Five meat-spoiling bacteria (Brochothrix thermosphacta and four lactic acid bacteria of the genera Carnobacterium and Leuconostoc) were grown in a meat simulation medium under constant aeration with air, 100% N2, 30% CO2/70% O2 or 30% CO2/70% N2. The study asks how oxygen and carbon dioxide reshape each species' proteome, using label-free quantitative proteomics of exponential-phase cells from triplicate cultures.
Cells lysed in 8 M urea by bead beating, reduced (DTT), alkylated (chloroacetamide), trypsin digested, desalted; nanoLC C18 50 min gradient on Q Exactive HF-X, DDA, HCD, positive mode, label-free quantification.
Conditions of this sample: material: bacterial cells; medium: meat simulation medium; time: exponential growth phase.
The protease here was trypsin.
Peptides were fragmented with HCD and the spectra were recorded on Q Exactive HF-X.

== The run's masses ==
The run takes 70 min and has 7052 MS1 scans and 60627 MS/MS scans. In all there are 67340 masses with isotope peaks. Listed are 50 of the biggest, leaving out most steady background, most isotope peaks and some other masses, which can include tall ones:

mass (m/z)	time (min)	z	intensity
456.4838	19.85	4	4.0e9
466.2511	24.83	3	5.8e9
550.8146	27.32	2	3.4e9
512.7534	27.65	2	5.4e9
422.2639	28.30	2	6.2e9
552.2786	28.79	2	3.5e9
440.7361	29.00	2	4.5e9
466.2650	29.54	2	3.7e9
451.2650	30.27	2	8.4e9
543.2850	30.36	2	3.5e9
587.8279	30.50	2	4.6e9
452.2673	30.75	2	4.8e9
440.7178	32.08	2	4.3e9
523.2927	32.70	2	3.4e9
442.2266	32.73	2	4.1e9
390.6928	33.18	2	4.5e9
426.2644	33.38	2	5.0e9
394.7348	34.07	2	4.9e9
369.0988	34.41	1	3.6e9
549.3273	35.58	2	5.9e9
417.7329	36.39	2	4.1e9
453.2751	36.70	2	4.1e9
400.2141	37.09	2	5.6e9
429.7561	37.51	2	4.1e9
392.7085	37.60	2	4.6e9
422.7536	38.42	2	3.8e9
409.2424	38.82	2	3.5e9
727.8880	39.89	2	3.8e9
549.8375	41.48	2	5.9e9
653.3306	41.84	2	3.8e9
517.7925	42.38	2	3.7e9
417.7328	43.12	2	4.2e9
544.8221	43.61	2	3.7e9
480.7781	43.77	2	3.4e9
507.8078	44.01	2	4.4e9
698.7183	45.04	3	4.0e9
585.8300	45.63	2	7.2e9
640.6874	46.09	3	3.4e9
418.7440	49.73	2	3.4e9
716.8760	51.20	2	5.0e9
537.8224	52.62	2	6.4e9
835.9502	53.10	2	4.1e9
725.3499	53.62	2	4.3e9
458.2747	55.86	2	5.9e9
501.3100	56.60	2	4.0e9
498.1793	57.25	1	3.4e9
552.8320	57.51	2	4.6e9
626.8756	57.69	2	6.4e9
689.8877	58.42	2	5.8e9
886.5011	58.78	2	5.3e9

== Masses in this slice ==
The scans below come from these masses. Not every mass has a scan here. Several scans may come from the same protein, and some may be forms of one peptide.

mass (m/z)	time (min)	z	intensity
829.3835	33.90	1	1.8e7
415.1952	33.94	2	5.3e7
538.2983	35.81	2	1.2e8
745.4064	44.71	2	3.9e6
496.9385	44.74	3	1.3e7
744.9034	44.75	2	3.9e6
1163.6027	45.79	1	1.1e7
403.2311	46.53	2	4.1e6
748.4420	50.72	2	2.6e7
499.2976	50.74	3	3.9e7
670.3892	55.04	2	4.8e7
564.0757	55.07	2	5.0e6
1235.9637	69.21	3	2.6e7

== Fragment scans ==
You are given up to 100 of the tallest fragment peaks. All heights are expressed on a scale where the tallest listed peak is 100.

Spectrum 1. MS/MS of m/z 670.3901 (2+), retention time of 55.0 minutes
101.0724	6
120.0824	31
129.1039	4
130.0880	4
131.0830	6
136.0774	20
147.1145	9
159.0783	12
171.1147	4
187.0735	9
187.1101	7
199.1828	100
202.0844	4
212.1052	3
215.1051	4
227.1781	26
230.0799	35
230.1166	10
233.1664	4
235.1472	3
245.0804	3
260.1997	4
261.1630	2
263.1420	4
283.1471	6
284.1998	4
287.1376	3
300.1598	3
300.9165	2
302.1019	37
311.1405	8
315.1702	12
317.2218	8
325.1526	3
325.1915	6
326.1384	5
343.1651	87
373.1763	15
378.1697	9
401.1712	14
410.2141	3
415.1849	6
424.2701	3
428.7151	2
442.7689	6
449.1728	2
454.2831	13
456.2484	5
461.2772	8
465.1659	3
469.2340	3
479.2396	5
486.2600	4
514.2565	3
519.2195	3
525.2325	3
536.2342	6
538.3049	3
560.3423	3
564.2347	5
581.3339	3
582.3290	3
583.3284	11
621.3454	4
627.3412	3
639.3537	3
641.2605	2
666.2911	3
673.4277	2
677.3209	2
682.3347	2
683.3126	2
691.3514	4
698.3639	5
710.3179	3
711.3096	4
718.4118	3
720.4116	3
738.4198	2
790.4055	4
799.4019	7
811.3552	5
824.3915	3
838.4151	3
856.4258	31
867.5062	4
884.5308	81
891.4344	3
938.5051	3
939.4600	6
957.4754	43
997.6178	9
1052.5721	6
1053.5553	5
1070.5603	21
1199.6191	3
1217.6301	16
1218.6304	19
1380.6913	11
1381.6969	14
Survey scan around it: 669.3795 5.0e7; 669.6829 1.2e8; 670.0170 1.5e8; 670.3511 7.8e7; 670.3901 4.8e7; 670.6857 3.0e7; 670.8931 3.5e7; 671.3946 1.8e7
Sequence: NDLIPNLVNTVK
Certainty: 99%
From: LemA family protein (KII88_04470, A0AB35FZH8)
Identified fragments: 129.1039 (y1-H2O); 130.0880 (y1-NH3); 147.1145 (y1); 202.0844 (a2); 230.0799 (b2); 315.1702 (a3); 325.1526 (b3-H2O); 325.1915 (internal IPN); 326.1384 (b3-NH3); 343.1651 (b3); 442.7689 (y8^2); 456.2484 (b4); 461.2772 (y4); 538.3049 (internal PNLVN); 560.3423 (y5); 639.3537 (internal PNLVNT); 673.4277 (y6); 867.5062 (y8-NH3); 884.5308 (y8); 997.6178 (y9)

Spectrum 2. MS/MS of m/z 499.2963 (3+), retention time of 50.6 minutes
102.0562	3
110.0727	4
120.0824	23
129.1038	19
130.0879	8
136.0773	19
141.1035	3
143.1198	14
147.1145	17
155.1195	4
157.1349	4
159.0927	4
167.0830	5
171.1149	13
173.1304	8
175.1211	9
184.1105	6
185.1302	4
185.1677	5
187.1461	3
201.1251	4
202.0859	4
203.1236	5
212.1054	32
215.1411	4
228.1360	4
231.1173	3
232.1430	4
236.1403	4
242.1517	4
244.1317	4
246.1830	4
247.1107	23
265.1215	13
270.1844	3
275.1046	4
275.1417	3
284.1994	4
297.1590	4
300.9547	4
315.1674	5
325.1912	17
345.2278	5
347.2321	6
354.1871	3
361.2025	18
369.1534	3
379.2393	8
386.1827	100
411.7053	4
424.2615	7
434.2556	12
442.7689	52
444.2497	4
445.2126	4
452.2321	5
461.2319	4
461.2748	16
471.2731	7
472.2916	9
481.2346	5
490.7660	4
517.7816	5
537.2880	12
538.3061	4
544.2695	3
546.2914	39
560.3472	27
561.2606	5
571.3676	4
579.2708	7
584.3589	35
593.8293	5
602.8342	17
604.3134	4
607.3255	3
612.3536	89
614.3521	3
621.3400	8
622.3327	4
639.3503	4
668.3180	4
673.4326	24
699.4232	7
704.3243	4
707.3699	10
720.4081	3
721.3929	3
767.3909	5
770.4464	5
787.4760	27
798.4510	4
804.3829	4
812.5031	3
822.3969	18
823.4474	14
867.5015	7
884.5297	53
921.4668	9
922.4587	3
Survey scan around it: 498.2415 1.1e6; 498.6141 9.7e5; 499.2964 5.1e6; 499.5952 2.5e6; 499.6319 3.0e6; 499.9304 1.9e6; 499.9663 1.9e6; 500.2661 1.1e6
Against scan 1, the neutral mass is about 156.10 Da heavier. Recurring here: that scan's y1, y4, y5, y6, y8 and y8^2. Moved by the same mass: that scan's b2 to 386.1827 (b3 here), b4 to 612.3536 (b5 here).
Sequence: RNDLIPNLVNTVK
Certainty: 99%
From: LemA family protein (KII88_04470, A0AB35FZH8)
Identified fragments: 129.1038 (y1-H2O); 130.0879 (y1-NH3); 147.1145 (y1); 173.1304 (internal TV-CO); 184.1105 (internal PN-CO); 201.1251 (internal TV); 212.1054 (internal PN); 228.1360 (internal NL); 246.1830 (y2); 297.1590 (internal VNT-H2O); 315.1674 (internal VNT); 325.1912 (internal IPN); 347.2321 (y3); 369.1534 (b3-NH3); 386.1827 (b3); 424.2615 (internal PNLV); 434.2556 (y8-NH3^2); 442.7689 (y8^2); 444.2497 (y4-NH3); 461.2748 (y4); 538.3061 (internal PNLVN); 560.3472 (y5); 584.3589 (a5); 612.3536 (b5); 639.3503 (internal PNLVNT); 673.4326 (y6); 770.4464 (y7-NH3); 787.4760 (y7); 823.4474 (b7); 867.5015 (y8-NH3); 884.5297 (y8)

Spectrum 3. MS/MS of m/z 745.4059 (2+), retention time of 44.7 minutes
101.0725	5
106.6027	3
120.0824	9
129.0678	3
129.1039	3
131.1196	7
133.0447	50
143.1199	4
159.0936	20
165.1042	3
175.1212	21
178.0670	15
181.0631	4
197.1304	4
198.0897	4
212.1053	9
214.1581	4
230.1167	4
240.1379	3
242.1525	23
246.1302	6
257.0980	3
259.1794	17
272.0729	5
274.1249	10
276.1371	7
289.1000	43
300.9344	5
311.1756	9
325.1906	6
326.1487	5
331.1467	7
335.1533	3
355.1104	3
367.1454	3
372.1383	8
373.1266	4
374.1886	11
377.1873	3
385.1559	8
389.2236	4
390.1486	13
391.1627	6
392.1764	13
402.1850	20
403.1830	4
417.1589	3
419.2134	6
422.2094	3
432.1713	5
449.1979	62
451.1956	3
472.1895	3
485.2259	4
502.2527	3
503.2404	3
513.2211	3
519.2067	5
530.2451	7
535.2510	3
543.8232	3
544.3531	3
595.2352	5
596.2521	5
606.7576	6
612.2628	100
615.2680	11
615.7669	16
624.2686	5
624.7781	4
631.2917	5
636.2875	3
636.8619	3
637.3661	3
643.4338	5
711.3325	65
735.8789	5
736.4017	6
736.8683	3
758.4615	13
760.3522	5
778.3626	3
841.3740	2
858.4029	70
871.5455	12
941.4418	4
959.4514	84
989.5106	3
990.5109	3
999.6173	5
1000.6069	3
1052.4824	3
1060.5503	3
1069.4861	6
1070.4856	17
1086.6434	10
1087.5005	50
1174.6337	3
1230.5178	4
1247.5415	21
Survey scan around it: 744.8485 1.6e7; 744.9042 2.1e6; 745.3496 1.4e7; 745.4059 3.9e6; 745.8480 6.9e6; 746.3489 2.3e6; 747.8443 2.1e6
Sequence: ESWSQIDVQLKR with an M+1 precursor
Certainty: 85%
From: LemA family protein (KII88_04470, A0AB35FZH8)
Identified fragments: 101.0725 (immonium Q); 159.0936 (immonium W); 175.1212 (y1); 385.1559 (b3-H2O); 472.1895 (b4-H2O); 543.8232 (y9^2); 636.8619 (y10^2); 637.3661 (y10^2 13C); 643.4338 (y5); 758.4615 (y6); 871.5455 (y7); 1086.6434 (y9)

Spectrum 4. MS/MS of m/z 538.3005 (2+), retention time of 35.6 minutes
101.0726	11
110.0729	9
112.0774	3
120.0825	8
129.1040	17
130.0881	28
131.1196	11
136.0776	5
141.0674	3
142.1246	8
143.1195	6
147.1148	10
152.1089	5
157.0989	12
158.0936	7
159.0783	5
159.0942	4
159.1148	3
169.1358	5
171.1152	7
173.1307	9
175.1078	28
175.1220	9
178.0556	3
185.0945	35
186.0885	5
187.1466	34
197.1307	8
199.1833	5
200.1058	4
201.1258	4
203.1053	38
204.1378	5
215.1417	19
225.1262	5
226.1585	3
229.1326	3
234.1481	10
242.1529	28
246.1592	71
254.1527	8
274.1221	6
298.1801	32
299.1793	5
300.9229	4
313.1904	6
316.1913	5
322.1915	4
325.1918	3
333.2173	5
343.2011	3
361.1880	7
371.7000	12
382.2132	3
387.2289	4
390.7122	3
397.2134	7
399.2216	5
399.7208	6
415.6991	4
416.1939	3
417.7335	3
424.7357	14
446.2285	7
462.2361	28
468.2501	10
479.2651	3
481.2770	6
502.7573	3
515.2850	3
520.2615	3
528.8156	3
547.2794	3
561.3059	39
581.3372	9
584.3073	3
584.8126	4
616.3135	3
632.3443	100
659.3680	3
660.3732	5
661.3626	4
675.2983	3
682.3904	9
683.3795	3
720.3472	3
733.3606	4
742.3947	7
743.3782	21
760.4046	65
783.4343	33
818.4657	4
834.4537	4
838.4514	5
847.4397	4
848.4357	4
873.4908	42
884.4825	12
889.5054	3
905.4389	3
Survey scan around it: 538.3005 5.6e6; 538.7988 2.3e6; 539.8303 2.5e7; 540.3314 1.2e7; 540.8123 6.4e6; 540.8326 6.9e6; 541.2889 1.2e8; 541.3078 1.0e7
Sequence: TTLQAVTDAR
Certainty: 99%
From: LemA family protein (KII88_04470, A0AB35FZH8)
Identified fragments: 101.0726 (immonium Q); 143.1195 (internal AV-CO); 158.0936 (y1-NH3); 171.1152 (internal AV); 173.1307 (internal VT-CO); 175.1078 (a2); 175.1220 (y1); 185.0945 (b2-H2O); 187.1466 (internal TL-CO); 197.1307 (internal TL-H2O); 200.1058 (internal QA); 201.1258 (internal VT); 203.1053 (b2); 215.1417 (internal TL); 229.1326 (y2-NH3); 242.1529 (internal LQ); 246.1592 (y2); 298.1801 (b3-H2O); 313.1904 (internal LQA); 316.1913 (b3); 325.1918 (internal TLQ-H2O); 343.2011 (internal TLQ); 361.1880 (y3); 371.7000 (y7-H2O^2); 462.2361 (y4); 479.2651 (y9-NH3^2); 515.2850 (b5); 561.3059 (y5); 632.3443 (y6); 742.3947 (y7-H2O); 743.3782 (y7-NH3); 760.4046 (y7); 873.4908 (y8)

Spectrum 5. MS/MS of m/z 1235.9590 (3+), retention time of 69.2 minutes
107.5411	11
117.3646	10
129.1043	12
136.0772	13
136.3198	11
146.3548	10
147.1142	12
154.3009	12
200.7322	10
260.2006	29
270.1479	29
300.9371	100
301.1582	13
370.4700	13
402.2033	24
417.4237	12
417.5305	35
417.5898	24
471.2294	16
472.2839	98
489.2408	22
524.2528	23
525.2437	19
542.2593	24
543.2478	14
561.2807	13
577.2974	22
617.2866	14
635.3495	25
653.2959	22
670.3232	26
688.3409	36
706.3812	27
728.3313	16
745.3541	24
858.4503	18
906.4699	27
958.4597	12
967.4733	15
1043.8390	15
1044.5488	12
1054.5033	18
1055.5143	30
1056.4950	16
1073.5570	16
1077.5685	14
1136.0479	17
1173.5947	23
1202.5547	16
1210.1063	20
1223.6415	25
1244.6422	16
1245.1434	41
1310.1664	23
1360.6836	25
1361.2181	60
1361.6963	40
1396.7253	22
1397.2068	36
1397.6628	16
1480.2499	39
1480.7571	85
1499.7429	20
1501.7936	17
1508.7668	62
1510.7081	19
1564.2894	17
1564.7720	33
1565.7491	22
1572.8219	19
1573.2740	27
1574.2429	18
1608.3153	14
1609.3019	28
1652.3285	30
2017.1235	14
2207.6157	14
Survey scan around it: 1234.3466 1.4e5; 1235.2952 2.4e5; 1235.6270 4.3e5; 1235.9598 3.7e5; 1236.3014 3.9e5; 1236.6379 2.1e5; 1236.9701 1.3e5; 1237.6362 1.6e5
Sequence: TSVNSAQGPAATMAASDQLSGALTHLFAVAEAYPDLK with an M+2 precursor
Certainty: 90%
From: LemA family protein (KII88_04470, A0AB35FZH8)
Identified fragments: 129.1043 (y1-H2O); 136.0772 (immonium Y); 147.1142 (y1); 260.2006 (y2); 270.1479 (b3-H2O); 402.2033 (b4); 471.2294 (b5-H2O); 472.2839 (y4); 489.2408 (b5); 542.2593 (b6-H2O); 543.2478 (b6-NH3); 635.3495 (y5); 670.3232 (b7-H2O); 688.3409 (b7); 706.3812 (y6); 728.3313 (b8-NH3); 745.3541 (b8); 906.4699 (y8); 967.4733 (b11-NH3); 1173.5947 (y22^2); 1223.6415 (y11); 1244.6422 (y24^2); 1245.1434 (y24^2 13C); 1310.1664 (y25^2); 1360.6836 (y26^2); 1480.2499 (y29^2); 1480.7571 (y29^2 13C); 1499.7429 (b31^2); 1508.7668 (y30^2); 1564.2894 (y31-NH3^2); 1572.8219 (y31^2); 1608.3153 (y32^2)

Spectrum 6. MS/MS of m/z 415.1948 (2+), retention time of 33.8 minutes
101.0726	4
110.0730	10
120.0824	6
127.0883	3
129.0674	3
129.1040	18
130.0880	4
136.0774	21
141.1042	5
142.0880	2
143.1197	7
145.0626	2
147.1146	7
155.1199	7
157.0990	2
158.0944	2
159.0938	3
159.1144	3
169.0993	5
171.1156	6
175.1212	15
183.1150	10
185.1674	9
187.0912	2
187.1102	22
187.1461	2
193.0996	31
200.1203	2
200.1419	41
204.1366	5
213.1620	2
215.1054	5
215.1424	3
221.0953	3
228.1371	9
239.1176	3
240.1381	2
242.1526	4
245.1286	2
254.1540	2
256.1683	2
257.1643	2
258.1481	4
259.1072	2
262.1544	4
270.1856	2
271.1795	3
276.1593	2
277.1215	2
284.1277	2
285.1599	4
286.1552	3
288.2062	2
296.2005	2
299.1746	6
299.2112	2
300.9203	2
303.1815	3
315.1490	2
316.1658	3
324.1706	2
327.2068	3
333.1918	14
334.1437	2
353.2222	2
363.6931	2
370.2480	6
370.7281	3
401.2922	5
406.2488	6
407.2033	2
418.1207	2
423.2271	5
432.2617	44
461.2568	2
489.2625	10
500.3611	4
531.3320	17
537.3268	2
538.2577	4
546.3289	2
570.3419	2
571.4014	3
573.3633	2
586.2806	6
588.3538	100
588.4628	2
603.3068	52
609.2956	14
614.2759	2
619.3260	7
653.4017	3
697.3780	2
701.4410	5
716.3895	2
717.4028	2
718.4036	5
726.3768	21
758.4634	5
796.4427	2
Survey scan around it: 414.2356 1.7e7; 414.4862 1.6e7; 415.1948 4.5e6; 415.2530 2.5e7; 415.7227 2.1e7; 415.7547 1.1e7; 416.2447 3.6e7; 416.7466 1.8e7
Sequence: GYADFEK
Certainty: 90%
From: LemA family protein (KII88_04470, A0AB35FZH8)
Identified fragments: 120.0824 (immonium F); 129.1040 (y1-H2O); 130.0880 (y1-NH3); 136.0774 (immonium Y); 147.1146 (y1); 193.0996 (a2); 221.0953 (b2); 258.1481 (y2-H2O); 276.1593 (y2); 423.2271 (y3); 538.2577 (y4); 609.2956 (y5)
Probably mixed in: AGIGVVASR, charge 2, m/z 415.25; its peaks: 129.0674 (b2); 175.1212 (y1); 242.1526 (b3); 262.1544 (y2); 299.1746 (b4); 333.1918 (y3); 432.2617 (y4); 531.3320 (y5); 588.3538 (y6); 701.4410 (y7); 758.4634 (y8)

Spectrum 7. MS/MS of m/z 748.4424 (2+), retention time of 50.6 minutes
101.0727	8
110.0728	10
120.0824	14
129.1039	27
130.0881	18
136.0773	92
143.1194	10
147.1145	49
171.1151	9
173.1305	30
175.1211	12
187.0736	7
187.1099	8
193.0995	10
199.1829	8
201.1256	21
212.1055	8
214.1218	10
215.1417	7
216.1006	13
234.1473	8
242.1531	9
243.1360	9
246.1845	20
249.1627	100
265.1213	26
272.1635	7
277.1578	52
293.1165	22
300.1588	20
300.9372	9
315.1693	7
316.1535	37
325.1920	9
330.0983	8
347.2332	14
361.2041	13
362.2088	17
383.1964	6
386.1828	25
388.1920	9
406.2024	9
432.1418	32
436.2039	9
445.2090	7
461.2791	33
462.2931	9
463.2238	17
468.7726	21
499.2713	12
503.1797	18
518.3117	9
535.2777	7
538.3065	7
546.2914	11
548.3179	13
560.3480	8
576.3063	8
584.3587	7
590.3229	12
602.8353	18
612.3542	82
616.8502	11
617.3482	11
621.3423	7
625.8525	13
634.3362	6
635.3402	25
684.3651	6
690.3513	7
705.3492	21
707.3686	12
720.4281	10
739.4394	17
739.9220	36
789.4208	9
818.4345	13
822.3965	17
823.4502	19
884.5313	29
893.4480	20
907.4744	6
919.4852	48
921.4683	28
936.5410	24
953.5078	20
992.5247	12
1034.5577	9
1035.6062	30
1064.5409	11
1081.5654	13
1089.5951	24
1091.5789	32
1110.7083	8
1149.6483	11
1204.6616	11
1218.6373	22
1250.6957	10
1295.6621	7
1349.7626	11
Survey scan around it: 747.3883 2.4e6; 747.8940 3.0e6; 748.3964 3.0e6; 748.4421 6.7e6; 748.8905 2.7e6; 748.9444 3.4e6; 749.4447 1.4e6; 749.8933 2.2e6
The same neutral mass as scan 2, at another charge and at about the same time. Shared peaks include scan 2's b5, b7, y1, y2, y3, y4, y5 and y8.
Sequence: RNDLIPNLVNTVK
Certainty: 99%
From: LemA family protein (KII88_04470, A0AB35FZH8)
Identified fragments: 129.1039 (y1-H2O); 130.0881 (y1-NH3); 147.1145 (y1); 246.1845 (y2); 315.1693 (internal VNT); 325.1920 (internal IPN); 347.2332 (y3); 386.1828 (b3); 461.2791 (y4); 468.7726 (b8^2); 499.2713 (b4); 518.3117 (b9^2); 538.3065 (internal PNLVN); 560.3480 (y5); 584.3587 (a5); 612.3542 (b5); 616.8502 (b11-H2O^2); 617.3482 (b11-NH3^2); 625.8525 (b11^2); 739.4394 (precursor-H2O^2); 739.9220 (precursor-NH3^2); 823.4502 (b7); 884.5313 (y8); 936.5410 (b8); 1035.6062 (b9); 1110.7083 (y10); 1149.6483 (b10); 1250.6957 (b11); 1349.7626 (b12)
Probably mixed in: YLEGITIDEVNTK, charge 2, m/z 747.90; its peaks: 277.1578 (b2); 362.2088 (y3); 406.2024 (b3); 463.2238 (b4); 576.3063 (b5); 590.3229 (y5); 705.3492 (y6); 818.4345 (y7); 919.4852 (y8); 1089.5951 (y10); 1218.6373 (y11)

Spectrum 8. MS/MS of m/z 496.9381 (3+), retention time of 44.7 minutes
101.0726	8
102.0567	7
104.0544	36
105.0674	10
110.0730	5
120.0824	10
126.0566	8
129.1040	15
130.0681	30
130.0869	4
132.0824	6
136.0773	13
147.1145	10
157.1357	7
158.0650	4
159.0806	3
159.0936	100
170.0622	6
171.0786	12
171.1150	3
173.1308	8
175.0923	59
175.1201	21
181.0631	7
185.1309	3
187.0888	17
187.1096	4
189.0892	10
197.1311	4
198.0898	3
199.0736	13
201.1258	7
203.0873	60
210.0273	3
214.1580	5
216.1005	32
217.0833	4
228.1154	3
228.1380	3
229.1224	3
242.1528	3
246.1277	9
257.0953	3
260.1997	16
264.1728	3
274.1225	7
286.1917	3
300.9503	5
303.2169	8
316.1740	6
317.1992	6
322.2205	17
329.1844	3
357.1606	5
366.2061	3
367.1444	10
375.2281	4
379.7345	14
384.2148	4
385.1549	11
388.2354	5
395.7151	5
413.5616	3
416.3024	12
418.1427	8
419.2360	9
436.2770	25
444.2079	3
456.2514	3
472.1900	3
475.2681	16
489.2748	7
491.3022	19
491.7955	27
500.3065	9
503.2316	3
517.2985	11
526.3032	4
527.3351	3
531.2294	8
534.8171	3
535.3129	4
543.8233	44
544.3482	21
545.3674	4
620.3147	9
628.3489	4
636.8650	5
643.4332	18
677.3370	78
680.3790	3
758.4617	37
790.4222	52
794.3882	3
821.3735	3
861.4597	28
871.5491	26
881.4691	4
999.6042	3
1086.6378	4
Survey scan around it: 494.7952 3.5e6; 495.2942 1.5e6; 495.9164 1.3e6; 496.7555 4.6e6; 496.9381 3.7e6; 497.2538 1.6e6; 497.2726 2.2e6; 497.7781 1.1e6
Sequence: ESWSQIDVQLKR
Certainty: 99%
From: LemA family protein (KII88_04470, A0AB35FZH8)
Identified fragments: 101.0726 (immonium Q); 102.0567 (a1); 159.0936 (immonium W); 175.1201 (y1); 189.0892 (a2); 199.0736 (b2-H2O); 217.0833 (b2); 264.1728 (y4-NH3^2); 286.1917 (y2-NH3); 303.2169 (y2); 322.2205 (y5^2); 329.1844 (internal SQI); 379.7345 (y6^2); 385.1549 (b3-H2O); 416.3024 (y3); 436.2770 (y7^2); 456.2514 (internal QIDV); 472.1900 (b4-H2O); 491.3022 (y8-H2O^2); 491.7955 (y8-NH3^2); 500.3065 (y8^2); 527.3351 (y4-NH3); 534.8171 (y9-H2O^2); 535.3129 (y9-NH3^2); 543.8233 (y9^2); 628.3489 (y10-NH3^2); 636.8650 (y10^2); 643.4332 (y5); 680.3790 (y11^2); 758.4617 (y6); 871.5491 (y7); 999.6042 (y8); 1086.6378 (y9)
Probably mixed in: MAIGMNDLK, charge 2, m/z 496.76; its peaks: 147.1145 (y1); 203.0873 (b2); 260.1997 (y2); 316.1740 (b3); 375.2281 (y3); 489.2748 (y4); 620.3147 (y5); 677.3370 (y6); 790.4222 (y7); 861.4597 (y8)

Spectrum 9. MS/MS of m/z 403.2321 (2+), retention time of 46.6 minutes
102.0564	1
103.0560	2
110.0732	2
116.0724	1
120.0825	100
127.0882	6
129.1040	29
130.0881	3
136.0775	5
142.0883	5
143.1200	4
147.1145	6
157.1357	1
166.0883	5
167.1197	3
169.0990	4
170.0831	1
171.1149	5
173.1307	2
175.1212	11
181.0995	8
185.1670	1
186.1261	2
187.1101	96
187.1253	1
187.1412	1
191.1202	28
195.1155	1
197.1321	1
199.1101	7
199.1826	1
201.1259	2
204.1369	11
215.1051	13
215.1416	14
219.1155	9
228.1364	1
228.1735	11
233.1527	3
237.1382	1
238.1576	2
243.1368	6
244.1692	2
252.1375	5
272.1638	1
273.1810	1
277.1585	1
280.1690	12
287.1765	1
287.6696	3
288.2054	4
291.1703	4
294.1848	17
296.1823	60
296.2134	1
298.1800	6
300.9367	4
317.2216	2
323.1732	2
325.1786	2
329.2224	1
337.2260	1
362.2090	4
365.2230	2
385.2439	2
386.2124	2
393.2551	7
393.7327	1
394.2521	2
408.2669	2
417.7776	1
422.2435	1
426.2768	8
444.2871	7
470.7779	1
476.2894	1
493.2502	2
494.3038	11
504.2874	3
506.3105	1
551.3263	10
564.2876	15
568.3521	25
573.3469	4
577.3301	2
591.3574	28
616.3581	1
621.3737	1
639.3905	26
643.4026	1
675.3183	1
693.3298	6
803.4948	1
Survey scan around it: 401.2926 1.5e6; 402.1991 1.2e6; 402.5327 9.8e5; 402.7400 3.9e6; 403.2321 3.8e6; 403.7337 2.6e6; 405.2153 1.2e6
Sequence: DVPTVKF
Certainty: 80%
From: LemA family protein (KII88_04470, A0AB35FZH8), if the peptide is right
Identified fragments: 120.0825 (immonium F); 166.0883 (y1); 171.1149 (internal PT-CO); 173.1307 (internal TV-CO); 181.0995 (internal PT-H2O); 187.1101 (a2); 197.1321 (internal VP); 199.1101 (internal PT); 201.1259 (internal TV); 215.1051 (b2); 228.1735 (internal VK); 277.1585 (y2-NH3); 280.1690 (internal VPT-H2O); 287.1765 (y5-H2O^2); 287.6696 (y5-NH3^2); 294.1848 (y2); 296.1823 (y5^2); 298.1800 (internal VPT); 329.2224 (internal TVK); 393.2551 (y3); 426.2768 (internal PTVK); 476.2894 (y4-H2O); 494.3038 (y4); 573.3469 (y5-H2O); 591.3574 (y5)

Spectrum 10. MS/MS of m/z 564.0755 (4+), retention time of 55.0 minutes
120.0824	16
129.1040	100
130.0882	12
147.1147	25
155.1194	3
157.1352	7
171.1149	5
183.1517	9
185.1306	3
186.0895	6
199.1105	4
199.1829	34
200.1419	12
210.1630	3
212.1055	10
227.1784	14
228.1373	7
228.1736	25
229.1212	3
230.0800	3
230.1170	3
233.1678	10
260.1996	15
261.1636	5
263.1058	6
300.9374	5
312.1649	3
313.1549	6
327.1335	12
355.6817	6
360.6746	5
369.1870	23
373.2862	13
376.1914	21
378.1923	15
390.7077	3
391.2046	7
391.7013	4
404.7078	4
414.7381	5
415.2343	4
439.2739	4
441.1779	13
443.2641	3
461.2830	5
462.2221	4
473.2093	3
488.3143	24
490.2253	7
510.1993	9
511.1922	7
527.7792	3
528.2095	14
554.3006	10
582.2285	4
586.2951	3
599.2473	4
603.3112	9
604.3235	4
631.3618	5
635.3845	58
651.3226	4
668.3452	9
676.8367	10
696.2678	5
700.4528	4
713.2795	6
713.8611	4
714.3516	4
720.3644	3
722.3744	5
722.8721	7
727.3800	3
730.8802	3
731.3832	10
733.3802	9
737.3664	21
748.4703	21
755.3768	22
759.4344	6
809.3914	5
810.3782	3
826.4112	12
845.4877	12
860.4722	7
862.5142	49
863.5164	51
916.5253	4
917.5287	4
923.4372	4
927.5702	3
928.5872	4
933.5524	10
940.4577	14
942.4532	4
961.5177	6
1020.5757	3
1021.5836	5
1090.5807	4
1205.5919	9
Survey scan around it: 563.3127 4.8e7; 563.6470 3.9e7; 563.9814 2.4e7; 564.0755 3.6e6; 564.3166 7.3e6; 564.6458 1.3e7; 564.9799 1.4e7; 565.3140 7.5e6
Sequence: unassigned

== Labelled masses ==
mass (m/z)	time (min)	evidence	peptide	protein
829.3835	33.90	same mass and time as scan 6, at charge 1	GYADFEK	LemA family protein (A0AB35FZH8)
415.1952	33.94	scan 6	GYADFEK	LemA family protein (A0AB35FZH8)
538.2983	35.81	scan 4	TTLQAVTDAR	LemA family protein (A0AB35FZH8)
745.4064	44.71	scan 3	ESWSQIDVQLKR with an M+1 precursor	LemA family protein (A0AB35FZH8)
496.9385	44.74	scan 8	ESWSQIDVQLKR	LemA family protein (A0AB35FZH8)
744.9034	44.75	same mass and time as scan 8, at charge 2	ESWSQIDVQLKR	LemA family protein (A0AB35FZH8)
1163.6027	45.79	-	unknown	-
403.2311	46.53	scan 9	DVPTVKF (uncertain)	LemA family protein (A0AB35FZH8), if the peptide is right
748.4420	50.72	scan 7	RNDLIPNLVNTVK	LemA family protein (A0AB35FZH8)
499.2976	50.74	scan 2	RNDLIPNLVNTVK	LemA family protein (A0AB35FZH8)
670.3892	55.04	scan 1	NDLIPNLVNTVK	LemA family protein (A0AB35FZH8)
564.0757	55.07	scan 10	unknown	-
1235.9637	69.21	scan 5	TSVNSAQGPAATMAASDQLSGALTHLFAVAEAYPDLK with an M+2 precursor	LemA family protein (A0AB35FZH8)

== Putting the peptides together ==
- Scans 1, 2, 3, 4, 5, 6, 7 and 8: 6 peptides of LemA family protein (KII88_04470, A0AB35FZH8). These scans cover residues 33-111 of its 182 residues. Scan 9 may belong here too.